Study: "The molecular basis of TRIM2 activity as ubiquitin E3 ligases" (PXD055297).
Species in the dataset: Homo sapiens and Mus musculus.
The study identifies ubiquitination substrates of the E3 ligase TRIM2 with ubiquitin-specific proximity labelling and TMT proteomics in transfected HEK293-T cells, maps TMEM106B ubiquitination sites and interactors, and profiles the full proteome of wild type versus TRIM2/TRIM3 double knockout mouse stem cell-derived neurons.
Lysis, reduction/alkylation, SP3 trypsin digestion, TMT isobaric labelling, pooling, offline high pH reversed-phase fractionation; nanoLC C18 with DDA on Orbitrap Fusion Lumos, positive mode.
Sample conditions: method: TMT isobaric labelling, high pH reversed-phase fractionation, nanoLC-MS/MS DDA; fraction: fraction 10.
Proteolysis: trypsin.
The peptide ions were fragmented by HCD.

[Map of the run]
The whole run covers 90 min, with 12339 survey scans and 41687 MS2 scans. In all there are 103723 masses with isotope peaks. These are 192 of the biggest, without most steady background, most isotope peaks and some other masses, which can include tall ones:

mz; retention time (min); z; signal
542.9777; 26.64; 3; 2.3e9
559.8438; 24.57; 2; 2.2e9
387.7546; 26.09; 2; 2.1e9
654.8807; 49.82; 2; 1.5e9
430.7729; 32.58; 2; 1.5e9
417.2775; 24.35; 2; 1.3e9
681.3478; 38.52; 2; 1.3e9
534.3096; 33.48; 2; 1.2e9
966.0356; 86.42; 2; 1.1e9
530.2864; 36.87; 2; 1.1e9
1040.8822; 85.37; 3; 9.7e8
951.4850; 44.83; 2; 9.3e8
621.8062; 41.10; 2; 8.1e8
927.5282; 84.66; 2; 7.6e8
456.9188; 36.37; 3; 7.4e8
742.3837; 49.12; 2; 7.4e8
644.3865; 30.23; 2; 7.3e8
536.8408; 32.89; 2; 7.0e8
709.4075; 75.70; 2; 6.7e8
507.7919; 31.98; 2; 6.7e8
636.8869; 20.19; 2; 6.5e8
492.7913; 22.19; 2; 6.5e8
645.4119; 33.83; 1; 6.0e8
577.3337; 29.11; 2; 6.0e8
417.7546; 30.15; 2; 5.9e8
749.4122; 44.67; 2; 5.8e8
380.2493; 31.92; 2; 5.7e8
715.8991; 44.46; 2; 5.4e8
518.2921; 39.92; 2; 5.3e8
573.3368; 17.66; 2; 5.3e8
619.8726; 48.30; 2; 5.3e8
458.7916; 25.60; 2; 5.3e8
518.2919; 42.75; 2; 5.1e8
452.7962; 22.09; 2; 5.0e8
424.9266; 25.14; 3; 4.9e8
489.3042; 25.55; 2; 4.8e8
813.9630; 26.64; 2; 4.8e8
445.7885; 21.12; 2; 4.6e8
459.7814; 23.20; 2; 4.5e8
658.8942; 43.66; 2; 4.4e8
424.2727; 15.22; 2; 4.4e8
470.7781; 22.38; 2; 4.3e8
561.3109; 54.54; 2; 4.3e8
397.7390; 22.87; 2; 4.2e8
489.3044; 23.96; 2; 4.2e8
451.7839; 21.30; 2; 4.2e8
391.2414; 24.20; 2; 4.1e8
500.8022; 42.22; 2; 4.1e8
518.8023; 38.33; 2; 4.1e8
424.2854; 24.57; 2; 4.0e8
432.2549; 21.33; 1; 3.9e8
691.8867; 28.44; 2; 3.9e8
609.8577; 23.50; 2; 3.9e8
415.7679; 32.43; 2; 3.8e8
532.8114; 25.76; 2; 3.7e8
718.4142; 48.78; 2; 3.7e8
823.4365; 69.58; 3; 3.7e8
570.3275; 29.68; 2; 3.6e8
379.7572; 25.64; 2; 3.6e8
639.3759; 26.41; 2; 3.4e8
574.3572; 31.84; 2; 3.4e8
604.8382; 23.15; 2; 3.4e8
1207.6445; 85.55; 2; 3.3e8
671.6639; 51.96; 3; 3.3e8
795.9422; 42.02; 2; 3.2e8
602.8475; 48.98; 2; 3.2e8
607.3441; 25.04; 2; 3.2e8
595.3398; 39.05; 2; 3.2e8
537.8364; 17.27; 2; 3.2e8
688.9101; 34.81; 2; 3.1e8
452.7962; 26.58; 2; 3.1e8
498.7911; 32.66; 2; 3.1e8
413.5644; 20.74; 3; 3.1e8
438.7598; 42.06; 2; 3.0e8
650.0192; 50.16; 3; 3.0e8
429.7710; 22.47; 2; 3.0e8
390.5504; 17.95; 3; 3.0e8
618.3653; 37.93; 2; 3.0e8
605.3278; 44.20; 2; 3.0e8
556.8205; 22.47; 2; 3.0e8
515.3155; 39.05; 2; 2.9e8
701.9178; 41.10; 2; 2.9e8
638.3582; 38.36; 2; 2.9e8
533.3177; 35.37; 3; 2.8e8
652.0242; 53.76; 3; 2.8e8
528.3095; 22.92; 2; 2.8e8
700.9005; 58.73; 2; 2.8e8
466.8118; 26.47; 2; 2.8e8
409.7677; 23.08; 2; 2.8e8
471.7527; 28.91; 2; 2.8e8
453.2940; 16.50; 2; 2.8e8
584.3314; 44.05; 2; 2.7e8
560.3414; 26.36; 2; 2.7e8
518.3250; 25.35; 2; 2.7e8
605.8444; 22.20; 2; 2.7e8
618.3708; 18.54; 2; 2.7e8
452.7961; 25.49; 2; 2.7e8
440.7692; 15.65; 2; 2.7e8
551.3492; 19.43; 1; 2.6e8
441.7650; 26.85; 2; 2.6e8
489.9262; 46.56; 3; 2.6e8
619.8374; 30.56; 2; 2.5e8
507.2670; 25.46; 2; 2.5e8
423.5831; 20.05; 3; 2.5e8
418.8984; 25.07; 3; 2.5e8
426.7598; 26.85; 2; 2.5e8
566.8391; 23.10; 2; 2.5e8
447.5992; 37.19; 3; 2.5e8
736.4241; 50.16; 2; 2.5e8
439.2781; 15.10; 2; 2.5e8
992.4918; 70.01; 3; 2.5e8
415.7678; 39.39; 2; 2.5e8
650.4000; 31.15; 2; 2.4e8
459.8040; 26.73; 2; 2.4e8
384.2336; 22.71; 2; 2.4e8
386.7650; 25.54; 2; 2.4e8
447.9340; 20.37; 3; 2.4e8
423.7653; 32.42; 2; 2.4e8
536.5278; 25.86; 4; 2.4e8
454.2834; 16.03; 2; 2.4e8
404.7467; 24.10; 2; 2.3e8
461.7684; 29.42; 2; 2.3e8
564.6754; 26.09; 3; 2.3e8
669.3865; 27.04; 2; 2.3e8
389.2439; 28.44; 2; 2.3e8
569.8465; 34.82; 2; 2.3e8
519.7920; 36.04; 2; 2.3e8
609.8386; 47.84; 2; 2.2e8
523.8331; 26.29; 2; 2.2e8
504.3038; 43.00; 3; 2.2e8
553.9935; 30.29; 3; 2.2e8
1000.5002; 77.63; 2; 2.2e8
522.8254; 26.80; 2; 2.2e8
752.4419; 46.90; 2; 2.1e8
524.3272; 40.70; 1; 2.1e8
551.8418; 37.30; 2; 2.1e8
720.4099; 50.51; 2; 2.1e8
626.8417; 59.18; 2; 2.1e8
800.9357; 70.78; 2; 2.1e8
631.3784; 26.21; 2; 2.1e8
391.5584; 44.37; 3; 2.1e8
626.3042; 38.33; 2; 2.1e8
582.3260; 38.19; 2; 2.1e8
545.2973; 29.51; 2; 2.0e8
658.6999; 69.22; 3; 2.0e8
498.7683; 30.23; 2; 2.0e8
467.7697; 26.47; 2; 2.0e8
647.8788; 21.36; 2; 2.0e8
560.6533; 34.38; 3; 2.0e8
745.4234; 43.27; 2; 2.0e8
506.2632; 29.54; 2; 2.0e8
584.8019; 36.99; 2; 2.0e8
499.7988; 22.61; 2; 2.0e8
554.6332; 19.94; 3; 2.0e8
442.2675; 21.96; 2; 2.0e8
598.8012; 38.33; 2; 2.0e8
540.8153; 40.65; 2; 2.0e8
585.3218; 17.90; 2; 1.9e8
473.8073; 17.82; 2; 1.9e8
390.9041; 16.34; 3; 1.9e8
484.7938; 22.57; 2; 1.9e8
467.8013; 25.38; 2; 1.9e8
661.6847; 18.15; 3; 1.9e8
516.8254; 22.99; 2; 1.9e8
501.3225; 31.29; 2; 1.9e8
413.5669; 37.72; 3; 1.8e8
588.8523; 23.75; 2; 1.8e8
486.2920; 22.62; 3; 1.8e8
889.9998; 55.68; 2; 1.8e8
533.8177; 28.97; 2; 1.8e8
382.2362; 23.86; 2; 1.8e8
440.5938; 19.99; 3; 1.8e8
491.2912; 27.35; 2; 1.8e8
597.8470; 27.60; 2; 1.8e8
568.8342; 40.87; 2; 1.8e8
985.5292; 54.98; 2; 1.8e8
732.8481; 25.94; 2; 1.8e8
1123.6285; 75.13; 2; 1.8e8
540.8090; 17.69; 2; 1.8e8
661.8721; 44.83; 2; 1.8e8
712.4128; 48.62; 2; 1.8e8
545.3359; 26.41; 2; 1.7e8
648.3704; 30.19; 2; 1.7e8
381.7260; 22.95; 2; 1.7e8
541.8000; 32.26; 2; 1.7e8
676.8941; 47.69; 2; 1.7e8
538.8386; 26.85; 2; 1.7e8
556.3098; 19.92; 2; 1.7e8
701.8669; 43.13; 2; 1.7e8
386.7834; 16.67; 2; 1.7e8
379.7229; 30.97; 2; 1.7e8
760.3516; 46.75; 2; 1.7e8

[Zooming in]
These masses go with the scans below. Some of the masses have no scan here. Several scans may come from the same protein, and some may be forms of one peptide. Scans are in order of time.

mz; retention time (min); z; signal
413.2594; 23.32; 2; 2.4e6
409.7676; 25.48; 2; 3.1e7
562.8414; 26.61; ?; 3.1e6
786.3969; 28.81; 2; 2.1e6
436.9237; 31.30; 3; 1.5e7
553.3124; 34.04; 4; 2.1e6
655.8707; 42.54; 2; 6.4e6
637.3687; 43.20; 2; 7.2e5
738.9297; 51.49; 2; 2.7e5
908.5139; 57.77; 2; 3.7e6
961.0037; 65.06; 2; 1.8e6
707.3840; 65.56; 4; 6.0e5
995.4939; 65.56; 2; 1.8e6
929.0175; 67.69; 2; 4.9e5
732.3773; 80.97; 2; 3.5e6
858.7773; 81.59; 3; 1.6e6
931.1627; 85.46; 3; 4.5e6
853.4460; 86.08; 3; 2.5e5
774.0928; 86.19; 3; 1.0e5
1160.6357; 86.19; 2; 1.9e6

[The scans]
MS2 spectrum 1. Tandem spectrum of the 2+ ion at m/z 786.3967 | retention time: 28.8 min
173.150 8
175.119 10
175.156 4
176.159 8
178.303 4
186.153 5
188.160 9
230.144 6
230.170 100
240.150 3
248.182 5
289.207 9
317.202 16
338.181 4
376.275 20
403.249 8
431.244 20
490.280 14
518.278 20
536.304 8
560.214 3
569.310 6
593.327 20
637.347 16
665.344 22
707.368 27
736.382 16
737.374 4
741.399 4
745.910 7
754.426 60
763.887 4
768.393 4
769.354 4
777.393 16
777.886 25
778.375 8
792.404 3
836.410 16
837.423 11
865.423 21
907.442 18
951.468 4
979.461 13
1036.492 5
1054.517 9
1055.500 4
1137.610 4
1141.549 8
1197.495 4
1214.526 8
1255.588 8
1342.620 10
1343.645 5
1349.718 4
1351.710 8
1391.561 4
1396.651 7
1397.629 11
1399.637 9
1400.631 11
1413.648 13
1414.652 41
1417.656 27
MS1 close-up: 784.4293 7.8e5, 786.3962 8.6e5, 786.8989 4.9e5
Interpretation: (tmt)-SNSFAENGC(cam)K(tmt)
Confidence: firm, 99%
Peak annotations: 230.170 = tag ion, 289.207 = a1, 317.202 = b1, 376.275 = y1, 403.249 = a2, 431.244 = b2, 490.280 = a3, 518.278 = b3, 536.304 = y2, 593.327 = y3, 637.347 = a4, 665.344 = b4, 707.368 = y4, 736.382 = b5, 777.393 = prec-18^2, 777.886 = prec-17^2, 836.410 = y5, 837.423 = a6, 865.423 = b6, 907.442 = y6, 951.468 = a7, 979.461 = b7, 1036.492 = b8, 1054.517 = y7, 1141.549 = y8, 1255.588 = y9

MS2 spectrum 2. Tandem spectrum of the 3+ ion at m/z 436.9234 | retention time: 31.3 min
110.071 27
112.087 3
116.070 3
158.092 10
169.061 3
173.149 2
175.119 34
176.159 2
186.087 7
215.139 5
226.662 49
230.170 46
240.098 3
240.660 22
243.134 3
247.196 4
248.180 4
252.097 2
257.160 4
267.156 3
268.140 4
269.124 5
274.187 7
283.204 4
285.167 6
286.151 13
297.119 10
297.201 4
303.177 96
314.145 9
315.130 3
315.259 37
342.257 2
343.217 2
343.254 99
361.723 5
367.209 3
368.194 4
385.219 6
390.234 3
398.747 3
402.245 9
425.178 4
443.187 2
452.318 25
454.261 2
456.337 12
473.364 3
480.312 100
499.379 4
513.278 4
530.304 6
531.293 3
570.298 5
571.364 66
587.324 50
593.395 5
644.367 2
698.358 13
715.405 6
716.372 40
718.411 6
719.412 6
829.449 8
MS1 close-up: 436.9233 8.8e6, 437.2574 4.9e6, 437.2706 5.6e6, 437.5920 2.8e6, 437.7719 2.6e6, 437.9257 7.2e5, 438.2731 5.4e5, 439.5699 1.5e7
Interpretation: (tmt)-LHLEGQQVR
Confidence: firm, 99%
Peak annotations: 110.071 = Imm-H, 112.087 = Imm-R-17, 158.092 = y1-17, 175.119 = y1, 186.087 = internal GQ, 215.139 = internal LE-28, 230.170 = tag ion, 240.660 = b2^2, 243.134 = internal LE, 257.160 = y2-17, 274.187 = y2, 297.119 = internal EGQ-18, 297.201 = b3^2, 314.145 = internal GQQ, 315.130 = internal EGQ, 315.259 = a1, 343.254 = b1, 361.723 = b4^2, 385.219 = y3-17, 390.234 = b5^2, 402.245 = y3, 443.187 = internal EGQQ, 452.318 = a2, 454.261 = b6^2, 480.312 = b2, 513.278 = y4-17, 530.304 = y4, 570.298 = y5-17, 587.324 = y5, 593.395 = b3, 698.358 = y6-18, 716.372 = y6, 829.449 = y7

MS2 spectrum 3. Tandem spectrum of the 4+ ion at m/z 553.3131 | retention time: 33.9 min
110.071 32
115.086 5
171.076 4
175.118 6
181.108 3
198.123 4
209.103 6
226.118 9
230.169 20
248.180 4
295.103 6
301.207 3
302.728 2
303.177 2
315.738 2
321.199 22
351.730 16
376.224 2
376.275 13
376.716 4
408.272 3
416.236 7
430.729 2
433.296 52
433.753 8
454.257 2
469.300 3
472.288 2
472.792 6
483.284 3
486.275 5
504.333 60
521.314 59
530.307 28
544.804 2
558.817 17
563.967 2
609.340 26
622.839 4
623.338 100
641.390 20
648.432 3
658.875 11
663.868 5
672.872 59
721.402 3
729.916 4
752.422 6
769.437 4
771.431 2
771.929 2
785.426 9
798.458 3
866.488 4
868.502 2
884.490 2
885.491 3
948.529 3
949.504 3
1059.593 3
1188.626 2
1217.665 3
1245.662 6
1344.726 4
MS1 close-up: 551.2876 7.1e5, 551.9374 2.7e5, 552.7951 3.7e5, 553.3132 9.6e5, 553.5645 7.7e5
Interpretation: (tmt)-K(tmt)DLEDGEVPQHAGK(tmt)
Confidence: firm, 99%
Peak annotations: 110.071 = Imm-H, 181.108 = internal HA-28, 198.123 = internal PQ-28, 209.103 = internal HA, 226.118 = internal PQ, 230.169 = tag ion, 321.199 = y4^2, 351.730 = b2^2, 376.275 = y1, 376.716 = y5-17^2, 408.272 = b3^2, 433.296 = y2, 433.753 = y6^2, 472.792 = b4^2, 483.284 = y7^2, 504.333 = y3, 530.307 = b5^2, 558.817 = b6^2, 623.338 = b7^2, 641.390 = y4, 663.868 = b8-18^2, 672.872 = b8^2, 721.402 = b9^2, 752.422 = y5-17, 785.426 = b10^2, 1245.662 = b7, 1344.726 = b8

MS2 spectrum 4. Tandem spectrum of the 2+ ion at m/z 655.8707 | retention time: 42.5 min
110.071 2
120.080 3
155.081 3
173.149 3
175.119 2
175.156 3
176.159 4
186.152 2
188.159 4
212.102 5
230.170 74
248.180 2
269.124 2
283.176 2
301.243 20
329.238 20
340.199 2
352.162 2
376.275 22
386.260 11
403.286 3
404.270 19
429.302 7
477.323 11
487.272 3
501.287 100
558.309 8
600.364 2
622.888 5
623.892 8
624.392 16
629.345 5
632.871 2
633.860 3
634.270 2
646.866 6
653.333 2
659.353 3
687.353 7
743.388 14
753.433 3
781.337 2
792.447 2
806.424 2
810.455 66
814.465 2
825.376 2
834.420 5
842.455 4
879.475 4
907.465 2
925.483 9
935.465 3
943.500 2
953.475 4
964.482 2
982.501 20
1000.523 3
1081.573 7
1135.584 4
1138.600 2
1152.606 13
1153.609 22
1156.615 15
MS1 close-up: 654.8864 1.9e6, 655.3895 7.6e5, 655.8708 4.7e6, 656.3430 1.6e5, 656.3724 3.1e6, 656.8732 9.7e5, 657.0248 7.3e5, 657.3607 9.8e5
Interpretation: (tmt)-VGN(deam)GEFTK(tmt)
Confidence: firm, 99%
Peak annotations: 120.080 = Imm-F, 230.170 = tag ion, 301.243 = a1, 329.238 = b1, 376.275 = y1, 386.260 = b2, 477.323 = y2, 501.287 = b3, 558.309 = b4, 624.392 = y3, 646.866 = prec-18^2, 659.353 = a5, 687.353 = b5, 753.433 = y4, 792.447 = y5-18, 806.424 = a6, 810.455 = y5, 834.420 = b6, 907.465 = y6-18, 925.483 = y6, 935.465 = b7, 982.501 = y7

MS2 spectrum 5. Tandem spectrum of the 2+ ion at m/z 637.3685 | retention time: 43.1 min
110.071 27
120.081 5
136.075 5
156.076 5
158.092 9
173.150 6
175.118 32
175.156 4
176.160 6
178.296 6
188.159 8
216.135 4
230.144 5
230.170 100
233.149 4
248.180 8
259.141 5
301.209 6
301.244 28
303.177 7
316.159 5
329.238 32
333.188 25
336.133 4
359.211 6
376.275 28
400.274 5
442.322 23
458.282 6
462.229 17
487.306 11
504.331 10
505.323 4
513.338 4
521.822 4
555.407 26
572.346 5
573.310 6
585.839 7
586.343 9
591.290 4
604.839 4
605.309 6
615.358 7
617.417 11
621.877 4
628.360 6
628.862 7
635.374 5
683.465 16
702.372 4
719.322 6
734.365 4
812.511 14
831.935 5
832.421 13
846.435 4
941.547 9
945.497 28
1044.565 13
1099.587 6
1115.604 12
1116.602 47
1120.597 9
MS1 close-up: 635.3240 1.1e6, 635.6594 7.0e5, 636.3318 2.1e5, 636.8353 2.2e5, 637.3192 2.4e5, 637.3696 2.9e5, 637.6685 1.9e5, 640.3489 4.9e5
Interpretation: (tmt)-VLLQEEGTR
Confidence: firm, 99%
Peak annotations: 158.092 = y1-17, 175.118 = y1, 230.170 = tag ion, 259.141 = y2-17, 301.244 = a1, 316.159 = y3-17, 329.238 = b1, 333.188 = y3, 442.322 = b2, 462.229 = y4, 555.407 = b3, 628.360 = prec-18^2, 628.862 = prec-17^2, 683.465 = b4, 719.322 = y6, 812.511 = b5, 832.421 = y7, 941.547 = b6, 945.497 = y8

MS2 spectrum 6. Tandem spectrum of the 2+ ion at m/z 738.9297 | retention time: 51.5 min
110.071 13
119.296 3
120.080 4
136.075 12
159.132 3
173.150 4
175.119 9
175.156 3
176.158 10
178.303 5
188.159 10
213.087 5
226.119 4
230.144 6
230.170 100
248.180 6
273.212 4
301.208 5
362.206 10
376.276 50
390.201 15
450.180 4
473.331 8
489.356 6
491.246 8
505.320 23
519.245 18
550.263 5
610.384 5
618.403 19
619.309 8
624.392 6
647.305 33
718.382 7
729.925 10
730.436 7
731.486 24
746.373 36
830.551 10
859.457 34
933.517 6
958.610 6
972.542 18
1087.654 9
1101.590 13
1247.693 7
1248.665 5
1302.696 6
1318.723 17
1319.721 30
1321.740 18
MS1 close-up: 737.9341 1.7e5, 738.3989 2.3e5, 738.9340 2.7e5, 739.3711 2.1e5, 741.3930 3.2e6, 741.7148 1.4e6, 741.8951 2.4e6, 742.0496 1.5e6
Interpretation: (tmt)-C(cam)EQVLIEK(tmt)
Confidence: firm, 99%
Peak annotations: 230.170 = tag ion, 362.206 = a1, 376.276 = y1, 390.201 = b1, 491.246 = a2, 505.320 = y2, 519.245 = b2, 618.403 = y3, 619.309 = a3, 647.305 = b3, 718.382 = a4, 729.925 = prec-18^2, 731.486 = y4, 746.373 = b4, 830.551 = y5, 859.457 = b5, 958.610 = y6, 972.542 = b6, 1087.654 = y7, 1101.590 = b7

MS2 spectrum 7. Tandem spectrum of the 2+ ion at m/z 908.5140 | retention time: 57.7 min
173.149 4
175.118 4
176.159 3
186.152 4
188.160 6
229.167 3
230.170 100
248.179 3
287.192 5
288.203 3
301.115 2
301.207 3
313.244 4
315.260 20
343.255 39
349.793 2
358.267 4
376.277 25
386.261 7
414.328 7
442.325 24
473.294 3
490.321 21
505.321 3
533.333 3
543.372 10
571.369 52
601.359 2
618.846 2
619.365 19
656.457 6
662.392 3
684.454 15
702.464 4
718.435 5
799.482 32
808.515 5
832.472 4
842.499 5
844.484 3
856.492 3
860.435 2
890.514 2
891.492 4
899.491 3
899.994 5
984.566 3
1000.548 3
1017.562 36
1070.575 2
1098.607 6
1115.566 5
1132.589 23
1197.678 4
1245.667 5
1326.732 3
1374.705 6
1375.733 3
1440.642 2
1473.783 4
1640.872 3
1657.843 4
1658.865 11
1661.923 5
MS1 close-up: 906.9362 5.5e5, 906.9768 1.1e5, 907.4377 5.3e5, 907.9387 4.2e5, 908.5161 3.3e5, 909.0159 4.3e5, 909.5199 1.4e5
Interpretation: (tmt)-LVEIN(deam)GQNVENK(tmt)
Confidence: firm, 99%
Peak annotations: 230.170 = tag ion, 301.115 = internal N(deam)GQ, 315.260 = a1, 343.255 = b1, 358.267 = y1-18, 376.277 = y1, 414.328 = a2, 442.325 = b2, 473.294 = y2-17, 490.321 = y2, 543.372 = a3, 571.369 = b3, 601.359 = y3-18, 619.365 = y3, 656.457 = a4, 684.454 = b4, 718.435 = y4, 799.482 = b5, 832.472 = y5, 856.492 = b6, 899.994 = prec-17^2, 984.566 = b7, 1017.562 = y7, 1098.607 = b8, 1115.566 = y8-17, 1132.589 = y8, 1197.678 = b9, 1245.667 = y9, 1326.732 = b10, 1374.705 = y10, 1473.783 = y11

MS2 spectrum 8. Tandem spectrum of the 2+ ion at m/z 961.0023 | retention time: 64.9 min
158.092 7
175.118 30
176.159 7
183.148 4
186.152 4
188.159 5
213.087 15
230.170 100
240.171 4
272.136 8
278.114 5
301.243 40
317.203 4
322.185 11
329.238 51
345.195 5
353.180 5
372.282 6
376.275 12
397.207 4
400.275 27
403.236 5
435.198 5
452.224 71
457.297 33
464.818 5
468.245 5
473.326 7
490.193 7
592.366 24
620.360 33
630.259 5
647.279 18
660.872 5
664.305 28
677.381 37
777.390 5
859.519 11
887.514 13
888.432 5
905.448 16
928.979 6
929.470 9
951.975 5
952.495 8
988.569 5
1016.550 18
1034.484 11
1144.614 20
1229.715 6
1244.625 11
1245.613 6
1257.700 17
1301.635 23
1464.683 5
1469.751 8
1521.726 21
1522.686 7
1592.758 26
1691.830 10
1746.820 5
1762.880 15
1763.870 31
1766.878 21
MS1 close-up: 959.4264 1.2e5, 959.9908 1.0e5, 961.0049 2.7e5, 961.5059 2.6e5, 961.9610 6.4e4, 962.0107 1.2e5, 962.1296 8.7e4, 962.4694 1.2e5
Interpretation: (tmt)-VAGYGPIEQLPDYNR
Confidence: firm, 99%
Peak annotations: 158.092 = y1-17, 175.118 = y1, 213.087 = internal PD, 230.170 = tag ion, 272.136 = y2-17, 278.114 = internal YN, 301.243 = a1, 329.238 = b1, 372.282 = a2, 397.207 = internal GPIE, 400.275 = b2, 435.198 = y3-17, 452.224 = y3, 457.297 = b3, 468.245 = internal PIEQ, 490.193 = internal PDYN, 592.366 = a4, 620.360 = b4, 647.279 = y5-17, 664.305 = y5, 677.381 = b5, 777.390 = y6, 859.519 = a7, 887.514 = b7, 905.448 = y7, 952.495 = prec-17^2, 988.569 = a8, 1016.550 = b8, 1034.484 = y8, 1144.614 = b9, 1244.625 = y10, 1257.700 = b10, 1301.635 = y11, 1521.726 = y13, 1592.758 = y14

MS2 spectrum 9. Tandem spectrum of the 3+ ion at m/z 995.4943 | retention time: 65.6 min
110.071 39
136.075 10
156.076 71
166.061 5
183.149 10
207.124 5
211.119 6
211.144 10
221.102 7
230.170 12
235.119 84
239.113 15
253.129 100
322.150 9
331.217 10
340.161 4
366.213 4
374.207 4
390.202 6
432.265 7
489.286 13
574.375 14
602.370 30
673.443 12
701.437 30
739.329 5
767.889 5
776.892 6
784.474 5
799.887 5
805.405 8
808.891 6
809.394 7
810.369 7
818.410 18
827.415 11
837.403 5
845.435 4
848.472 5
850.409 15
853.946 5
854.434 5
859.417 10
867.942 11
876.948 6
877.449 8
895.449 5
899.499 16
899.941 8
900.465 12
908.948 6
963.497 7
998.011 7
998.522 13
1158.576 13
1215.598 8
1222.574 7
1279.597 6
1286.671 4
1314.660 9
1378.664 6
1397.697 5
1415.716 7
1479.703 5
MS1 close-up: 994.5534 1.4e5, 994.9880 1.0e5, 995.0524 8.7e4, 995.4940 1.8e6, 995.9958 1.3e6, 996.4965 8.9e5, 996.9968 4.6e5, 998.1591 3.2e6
Interpretation: unknown

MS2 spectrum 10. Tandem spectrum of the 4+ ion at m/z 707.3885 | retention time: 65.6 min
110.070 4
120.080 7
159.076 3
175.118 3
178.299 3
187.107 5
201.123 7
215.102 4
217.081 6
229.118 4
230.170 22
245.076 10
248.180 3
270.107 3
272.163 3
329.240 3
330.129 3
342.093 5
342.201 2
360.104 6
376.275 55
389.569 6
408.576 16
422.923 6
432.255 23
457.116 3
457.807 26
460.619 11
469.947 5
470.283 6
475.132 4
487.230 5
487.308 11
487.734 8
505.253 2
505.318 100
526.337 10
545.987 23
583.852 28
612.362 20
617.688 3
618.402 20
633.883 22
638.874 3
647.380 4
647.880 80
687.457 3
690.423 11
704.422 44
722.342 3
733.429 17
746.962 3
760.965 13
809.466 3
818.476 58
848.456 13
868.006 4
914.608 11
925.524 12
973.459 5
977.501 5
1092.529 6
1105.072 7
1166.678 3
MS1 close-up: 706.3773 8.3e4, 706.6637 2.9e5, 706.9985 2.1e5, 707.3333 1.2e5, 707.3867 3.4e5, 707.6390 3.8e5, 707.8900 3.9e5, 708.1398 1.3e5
Interpretation: (tmt)-VK(tmt)LDHDGAILDVDEDDIEK(tmt)
Confidence: firm, 99%
Peak annotations: 110.070 = Imm-H, 187.107 = internal DV-28, 201.123 = internal LD-28, 215.102 = internal DV, 217.081 = internal DE-28, 229.118 = internal LD, 230.170 = tag ion, 245.076 = internal DE, 329.240 = b1, 330.129 = internal DVD, 342.093 = internal DED-18, 342.201 = internal ILD, 360.104 = internal DED, 376.275 = y1, 389.569 = b6^3, 408.576 = b7^3, 432.255 = b8^3, 457.807 = b4^2, 469.947 = b9^3, 470.283 = b9^3 isotope, 475.132 = internal DEDD, 487.308 = y2-18, 505.318 = y2, 526.337 = b5^2, 545.987 = b11^3, 583.852 = b6^2, 612.362 = b7^2, 618.402 = y3, 638.874 = b8-18^2, 647.880 = b8^2, 704.422 = b9^2, 733.429 = y4, 760.965 = b10^2, 809.466 = b11-18^2, 818.476 = b11^2, 848.456 = y5, 868.006 = b12^2, 914.608 = b4, 925.524 = b13^2, 977.501 = y6, 1092.529 = y7, 1105.072 = b16^2

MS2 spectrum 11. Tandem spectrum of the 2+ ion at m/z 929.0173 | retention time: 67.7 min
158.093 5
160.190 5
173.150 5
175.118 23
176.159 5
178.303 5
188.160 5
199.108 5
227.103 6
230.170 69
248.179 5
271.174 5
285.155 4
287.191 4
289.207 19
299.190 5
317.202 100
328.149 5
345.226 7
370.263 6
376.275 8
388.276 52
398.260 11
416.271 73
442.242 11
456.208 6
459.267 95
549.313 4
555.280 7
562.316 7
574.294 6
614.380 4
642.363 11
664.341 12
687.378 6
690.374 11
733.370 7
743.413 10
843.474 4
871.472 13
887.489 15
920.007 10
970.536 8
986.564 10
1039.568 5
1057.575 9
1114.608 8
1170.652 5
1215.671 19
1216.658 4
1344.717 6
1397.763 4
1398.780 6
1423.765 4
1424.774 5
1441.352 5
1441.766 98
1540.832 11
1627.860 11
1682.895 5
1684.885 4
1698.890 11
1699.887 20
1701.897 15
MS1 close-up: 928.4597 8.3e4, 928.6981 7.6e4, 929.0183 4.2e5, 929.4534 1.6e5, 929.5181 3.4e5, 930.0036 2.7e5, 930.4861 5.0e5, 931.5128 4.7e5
Interpretation: (tmt)-SVPETQVSILDNGLR
Confidence: firm, 99%
Peak annotations: 158.093 = y1-17, 175.118 = y1, 199.108 = internal PE-28, 227.103 = internal PE, 230.170 = tag ion, 271.174 = y2-17, 285.155 = internal NGL, 289.207 = a1, 317.202 = b1, 328.149 = internal PET, 345.226 = y3, 388.276 = a2, 398.260 = b2-18, 416.271 = b2, 442.242 = y4-17, 456.208 = internal PETQ, 459.267 = y4, 555.280 = internal PETQV, 574.294 = y5, 642.363 = b4, 664.341 = y12-17^2, 687.378 = y6, 743.413 = b5, 843.474 = a6, 871.472 = b6, 887.489 = y8, 920.007 = prec-18^2, 970.536 = b7, 986.564 = y9, 1039.568 = b8-18, 1057.575 = b8, 1114.608 = y10, 1170.652 = b9, 1215.671 = y11, 1344.717 = y12, 1398.780 = b11, 1423.765 = y13-18, 1424.774 = y13-18 isotope, 1441.766 = y13, 1540.832 = y14, 1682.895 = b14

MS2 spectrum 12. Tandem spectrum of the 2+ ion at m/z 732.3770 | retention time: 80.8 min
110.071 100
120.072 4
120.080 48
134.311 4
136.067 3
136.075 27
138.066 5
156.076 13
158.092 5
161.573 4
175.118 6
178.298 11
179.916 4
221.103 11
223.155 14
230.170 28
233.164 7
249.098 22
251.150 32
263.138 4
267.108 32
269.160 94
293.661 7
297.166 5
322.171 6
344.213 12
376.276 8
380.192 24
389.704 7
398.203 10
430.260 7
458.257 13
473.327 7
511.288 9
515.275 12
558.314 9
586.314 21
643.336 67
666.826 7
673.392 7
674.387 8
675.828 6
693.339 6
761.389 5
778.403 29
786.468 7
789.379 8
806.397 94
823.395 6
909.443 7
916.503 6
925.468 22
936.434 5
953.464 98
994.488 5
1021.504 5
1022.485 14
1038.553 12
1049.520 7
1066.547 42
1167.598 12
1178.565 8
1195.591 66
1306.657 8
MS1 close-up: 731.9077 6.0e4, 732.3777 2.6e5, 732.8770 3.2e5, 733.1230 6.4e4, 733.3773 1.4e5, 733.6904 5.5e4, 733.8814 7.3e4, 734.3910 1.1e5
Interpretation: (tmt)-NNGAGYFLEHL
Confidence: firm, 99%
Peak annotations: 110.071 = Imm-H, 120.080 = Imm-F, 136.075 = Imm-Y, 230.170 = tag ion, 249.098 = internal EH-18, 251.150 = y2-18, 267.108 = internal EH, 269.160 = y2, 344.213 = b1, 380.192 = y3-18, 398.203 = y3, 430.260 = a2, 458.257 = b2, 511.288 = y4, 515.275 = b3, 586.314 = b4, 643.336 = b5, 666.826 = b10^2, 778.403 = a6, 789.379 = b6-17, 806.397 = b6, 925.468 = a7, 936.434 = b7-17, 953.464 = b7, 1038.553 = a8, 1049.520 = b8-17, 1066.547 = b8, 1167.598 = a9, 1178.565 = b9-17, 1195.591 = b9

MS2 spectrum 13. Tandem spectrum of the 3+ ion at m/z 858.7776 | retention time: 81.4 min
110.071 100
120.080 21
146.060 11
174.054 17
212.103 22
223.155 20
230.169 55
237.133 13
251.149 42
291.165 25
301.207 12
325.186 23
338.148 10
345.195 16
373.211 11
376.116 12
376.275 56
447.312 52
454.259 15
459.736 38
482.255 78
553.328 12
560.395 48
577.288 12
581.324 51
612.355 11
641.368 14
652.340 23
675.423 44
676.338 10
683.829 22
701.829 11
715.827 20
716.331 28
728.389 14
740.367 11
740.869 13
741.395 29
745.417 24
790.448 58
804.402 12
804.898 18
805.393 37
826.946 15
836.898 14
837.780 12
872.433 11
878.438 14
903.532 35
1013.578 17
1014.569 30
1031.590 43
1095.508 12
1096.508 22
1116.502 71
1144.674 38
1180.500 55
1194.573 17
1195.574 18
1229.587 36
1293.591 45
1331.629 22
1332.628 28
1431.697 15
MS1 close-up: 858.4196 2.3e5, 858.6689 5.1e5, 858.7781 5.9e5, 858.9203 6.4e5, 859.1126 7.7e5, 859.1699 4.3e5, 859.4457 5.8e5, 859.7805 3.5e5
Interpretation: (tmt)-AM(ox)EVEMEDLHLQIDDIAK(tmt)
Confidence: firm, 99%
Peak annotations: 110.071 = Imm-H, 223.155 = internal LH-28, 230.169 = tag ion, 251.149 = internal LH, 301.207 = b1, 376.116 = internal MED, 376.275 = y1, 447.312 = y2, 560.395 = y3, 577.288 = b3, 612.355 = b4-64, 641.368 = y9^2, 675.423 = y4, 715.827 = b10^2, 716.331 = b10^2 isotope, 741.395 = b5-64, 790.448 = y5, 805.393 = b5, 872.433 = b6-64, 903.532 = y6, 1013.578 = y7-18, 1014.569 = y7-17, 1031.590 = y7, 1116.502 = b8-64, 1144.674 = y8, 1180.500 = b8, 1229.587 = b9-64, 1293.591 = b9

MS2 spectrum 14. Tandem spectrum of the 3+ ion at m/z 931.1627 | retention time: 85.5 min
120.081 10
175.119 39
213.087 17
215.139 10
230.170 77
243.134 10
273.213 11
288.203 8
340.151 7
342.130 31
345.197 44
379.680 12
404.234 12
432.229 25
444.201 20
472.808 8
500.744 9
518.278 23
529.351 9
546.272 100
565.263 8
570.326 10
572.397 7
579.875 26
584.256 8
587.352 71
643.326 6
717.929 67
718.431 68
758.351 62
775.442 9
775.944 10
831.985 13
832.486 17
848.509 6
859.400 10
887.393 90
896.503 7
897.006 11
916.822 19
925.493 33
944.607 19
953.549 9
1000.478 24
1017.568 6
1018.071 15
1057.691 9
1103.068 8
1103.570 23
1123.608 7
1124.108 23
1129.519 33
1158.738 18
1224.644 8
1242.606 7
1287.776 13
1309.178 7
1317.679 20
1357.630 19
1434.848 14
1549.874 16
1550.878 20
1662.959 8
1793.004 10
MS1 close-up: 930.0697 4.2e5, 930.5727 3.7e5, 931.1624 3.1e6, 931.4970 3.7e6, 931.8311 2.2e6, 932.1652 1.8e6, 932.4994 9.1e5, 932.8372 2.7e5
Interpretation: (tmt)-DSNPDEIEIDFETLK(tmt)PTTLR
Confidence: firm, 99%
Peak annotations: 120.081 = Imm-F, 175.119 = y1, 213.087 = internal PD, 215.139 = internal TL, 230.170 = tag ion, 243.134 = internal EI, 288.203 = y2, 342.130 = internal PDE, 345.197 = b1, 404.234 = a2, 432.229 = b2, 472.808 = y6^2, 518.278 = a3, 529.351 = y7^2, 546.272 = b3, 570.326 = y5-17, 572.397 = internal TLK(tmt), 579.875 = y8^2, 584.256 = internal PDEIE, 587.352 = y5, 643.326 = b4, 717.929 = y10^2, 718.431 = y10^2 isotope, 758.351 = b5, 775.442 = y11^2, 775.944 = y11^2 isotope, 831.985 = y12^2, 832.486 = y12^2 isotope, 859.400 = a6, 887.393 = b6, 896.503 = y13^2, 897.006 = y13^2 isotope, 925.493 = prec-17^3, 944.607 = y6, 1000.478 = b7, 1017.568 = y15^2, 1018.071 = y15^2 isotope, 1057.691 = y7, 1103.068 = b15^2, 1123.608 = y17^2, 1129.519 = b8, 1158.738 = y8, 1242.606 = b9, 1287.776 = y9, 1309.178 = b19^2, 1357.630 = b10, 1434.848 = y10, 1549.874 = y11, 1550.878 = y11 isotope, 1662.959 = y12

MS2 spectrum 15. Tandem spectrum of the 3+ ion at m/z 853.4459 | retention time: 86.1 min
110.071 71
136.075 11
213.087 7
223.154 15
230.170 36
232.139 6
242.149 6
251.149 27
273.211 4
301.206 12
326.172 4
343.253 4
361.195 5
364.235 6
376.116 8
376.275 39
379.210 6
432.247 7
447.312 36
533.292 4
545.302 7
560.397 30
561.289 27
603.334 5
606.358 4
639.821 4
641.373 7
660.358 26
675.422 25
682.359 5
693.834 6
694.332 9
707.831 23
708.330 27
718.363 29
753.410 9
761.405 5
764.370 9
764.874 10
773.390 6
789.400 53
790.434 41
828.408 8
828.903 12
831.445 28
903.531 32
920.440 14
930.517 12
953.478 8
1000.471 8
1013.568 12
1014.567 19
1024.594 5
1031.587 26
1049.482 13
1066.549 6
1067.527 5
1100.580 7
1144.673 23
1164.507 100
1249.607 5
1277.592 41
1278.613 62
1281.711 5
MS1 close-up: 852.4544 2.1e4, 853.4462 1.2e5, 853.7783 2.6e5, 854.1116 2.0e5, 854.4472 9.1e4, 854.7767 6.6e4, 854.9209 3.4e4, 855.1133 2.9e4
Relative to scan 13, this peptide measures about 16.00 Da lighter. Recurring here: scan 13's y1, y2, y3, y4, y6, y7, y8 and y9^2. Moved by the same mass, divided by the ion's charge: that scan's b3 to 561.289, b5 to 789.400, b8 to 1164.507, b9 to 1277.592, b10^2 to 707.831.
Interpretation: (tmt)-AMEVEMEDLHLQIDDIAK(tmt)
Confidence: firm, 99%
Peak annotations: 110.071 = Imm-H, 223.154 = internal LH-28, 230.170 = tag ion, 242.149 = internal LQ, 251.149 = internal LH, 273.211 = a1, 301.206 = b1, 364.235 = internal LHL, 376.116 = internal MED, 376.275 = y1, 379.210 = internal HLQ, 432.247 = b2, 447.312 = y2, 533.292 = a3, 560.397 = y3, 561.289 = b3, 641.373 = y9^2, 660.358 = b4, 675.422 = y4, 707.831 = b10^2, 708.330 = b10^2 isotope, 761.405 = a5, 764.370 = b11^2, 764.874 = b11^2 isotope, 789.400 = b5, 828.408 = b12^2, 828.903 = b12^2 isotope, 903.531 = y6, 920.440 = b6, 1014.567 = y7-17, 1031.587 = y7, 1049.482 = b7, 1144.673 = y8, 1164.507 = b8, 1277.592 = b9

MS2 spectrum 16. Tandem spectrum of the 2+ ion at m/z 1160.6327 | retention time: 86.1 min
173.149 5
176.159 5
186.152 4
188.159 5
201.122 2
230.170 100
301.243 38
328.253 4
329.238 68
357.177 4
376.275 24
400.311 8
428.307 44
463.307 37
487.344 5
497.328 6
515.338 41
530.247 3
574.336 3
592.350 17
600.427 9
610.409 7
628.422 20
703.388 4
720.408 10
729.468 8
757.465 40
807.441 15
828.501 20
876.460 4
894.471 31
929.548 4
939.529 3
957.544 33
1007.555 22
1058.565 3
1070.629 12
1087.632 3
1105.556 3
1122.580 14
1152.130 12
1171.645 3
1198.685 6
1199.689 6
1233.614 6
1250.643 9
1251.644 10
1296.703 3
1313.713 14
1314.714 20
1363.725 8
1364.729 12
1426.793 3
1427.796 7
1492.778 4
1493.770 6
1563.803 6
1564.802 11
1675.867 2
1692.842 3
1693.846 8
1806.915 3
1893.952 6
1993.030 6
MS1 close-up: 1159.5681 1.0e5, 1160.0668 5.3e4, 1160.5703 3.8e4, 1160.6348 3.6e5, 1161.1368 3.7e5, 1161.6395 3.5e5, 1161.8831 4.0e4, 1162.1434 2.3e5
Interpretation: (tmt)-VVSLEAELQDISSQESK(tmt)
Confidence: firm, 99%
Peak annotations: 201.122 = internal SL, 230.170 = tag ion, 301.243 = a1, 329.238 = b1, 357.177 = internal LQD, 376.275 = y1, 400.311 = a2, 428.307 = b2, 463.307 = y2, 487.344 = a3, 497.328 = b3-18, 515.338 = b3, 574.336 = y3-18, 592.350 = y3, 600.427 = a4, 610.409 = b4-18, 628.422 = b4, 703.388 = y4-17, 720.408 = y4, 729.468 = a5, 757.465 = b5, 807.441 = y5, 828.501 = b6, 876.460 = y6-18, 894.471 = y6, 929.548 = a7, 939.529 = b7-18, 957.544 = b7, 1007.555 = y7, 1070.629 = b8, 1105.556 = y8-17, 1122.580 = y8, 1152.130 = prec-17^2, 1198.685 = b9, 1199.689 = b9 isotope, 1233.614 = y9-17, 1250.643 = y9, 1251.644 = y9 isotope, 1313.713 = b10, 1314.714 = b10 isotope, 1363.725 = y10, 1364.729 = y10 isotope, 1426.793 = b11, 1492.778 = y11, 1493.770 = y11 isotope, 1563.803 = y12, 1692.842 = y13

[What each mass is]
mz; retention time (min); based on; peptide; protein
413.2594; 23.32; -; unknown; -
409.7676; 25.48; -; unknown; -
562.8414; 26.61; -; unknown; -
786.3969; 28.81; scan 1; (tmt)-SNSFAENGC(cam)K(tmt); Sc5d
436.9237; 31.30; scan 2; (tmt)-LHLEGQQVR; Myo18a
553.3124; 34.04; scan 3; (tmt)-K(tmt)DLEDGEVPQHAGK(tmt); Brd3
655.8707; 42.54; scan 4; (tmt)-VGN(deam)GEFTK(tmt); Sc5d
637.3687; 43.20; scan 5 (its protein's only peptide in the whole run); (tmt)-VLLQEEGTR; DSP (rests on one peptide)
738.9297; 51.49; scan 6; (tmt)-C(cam)EQVLIEK(tmt); Cul1
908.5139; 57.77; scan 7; (tmt)-LVEIN(deam)GQNVENK(tmt); Myo18a
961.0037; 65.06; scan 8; (tmt)-VAGYGPIEQLPDYNR; Uqcrc1
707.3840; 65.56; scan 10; (tmt)-VK(tmt)LDHDGAILDVDEDDIEK(tmt); Myo18a
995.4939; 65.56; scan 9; unknown; -
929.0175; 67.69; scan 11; (tmt)-SVPETQVSILDNGLR; Uqcrc1
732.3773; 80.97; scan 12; (tmt)-NNGAGYFLEHL; Uqcrc1
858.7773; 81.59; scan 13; (tmt)-AM(ox)EVEMEDLHLQIDDIAK(tmt); Myo18a
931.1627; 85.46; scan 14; (tmt)-DSNPDEIEIDFETLK(tmt)PTTLR; Brd3
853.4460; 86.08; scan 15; (tmt)-AMEVEMEDLHLQIDDIAK(tmt); Myo18a
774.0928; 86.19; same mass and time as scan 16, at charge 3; (tmt)-VVSLEAELQDISSQESK(tmt); Myo18a
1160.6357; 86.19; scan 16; (tmt)-VVSLEAELQDISSQESK(tmt); Myo18a

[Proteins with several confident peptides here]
- Scans 1 and 4: 2 peptides of Lathosterol oxidase (Sc5d, O88822). These scans cover residues 277-286 and 290-297 of its 299 residues.
- Scans 2, 7, 10, 13, 15 and 16: 5 peptides of Unconventional myosin-XVIIIa (Myo18a, Q9JMH9). These scans cover residues 276-287, 380-398, 1440-1448, 1512-1528 and 1704-1721 of its 2050 residues.
- Scans 3 and 14: 2 peptides of Bromodomain-containing protein 3 (Brd3, Q8K2F0). These scans cover residues 290-303 and 609-628 of its 726 residues.
- Scans 8, 11 and 12: 3 peptides of Cytochrome b-c1 complex subunit 1, mitochondrial (Uqcrc1, Q9CZ13). These scans cover residues 44-58, 86-96 and 456-470 of its 480 residues.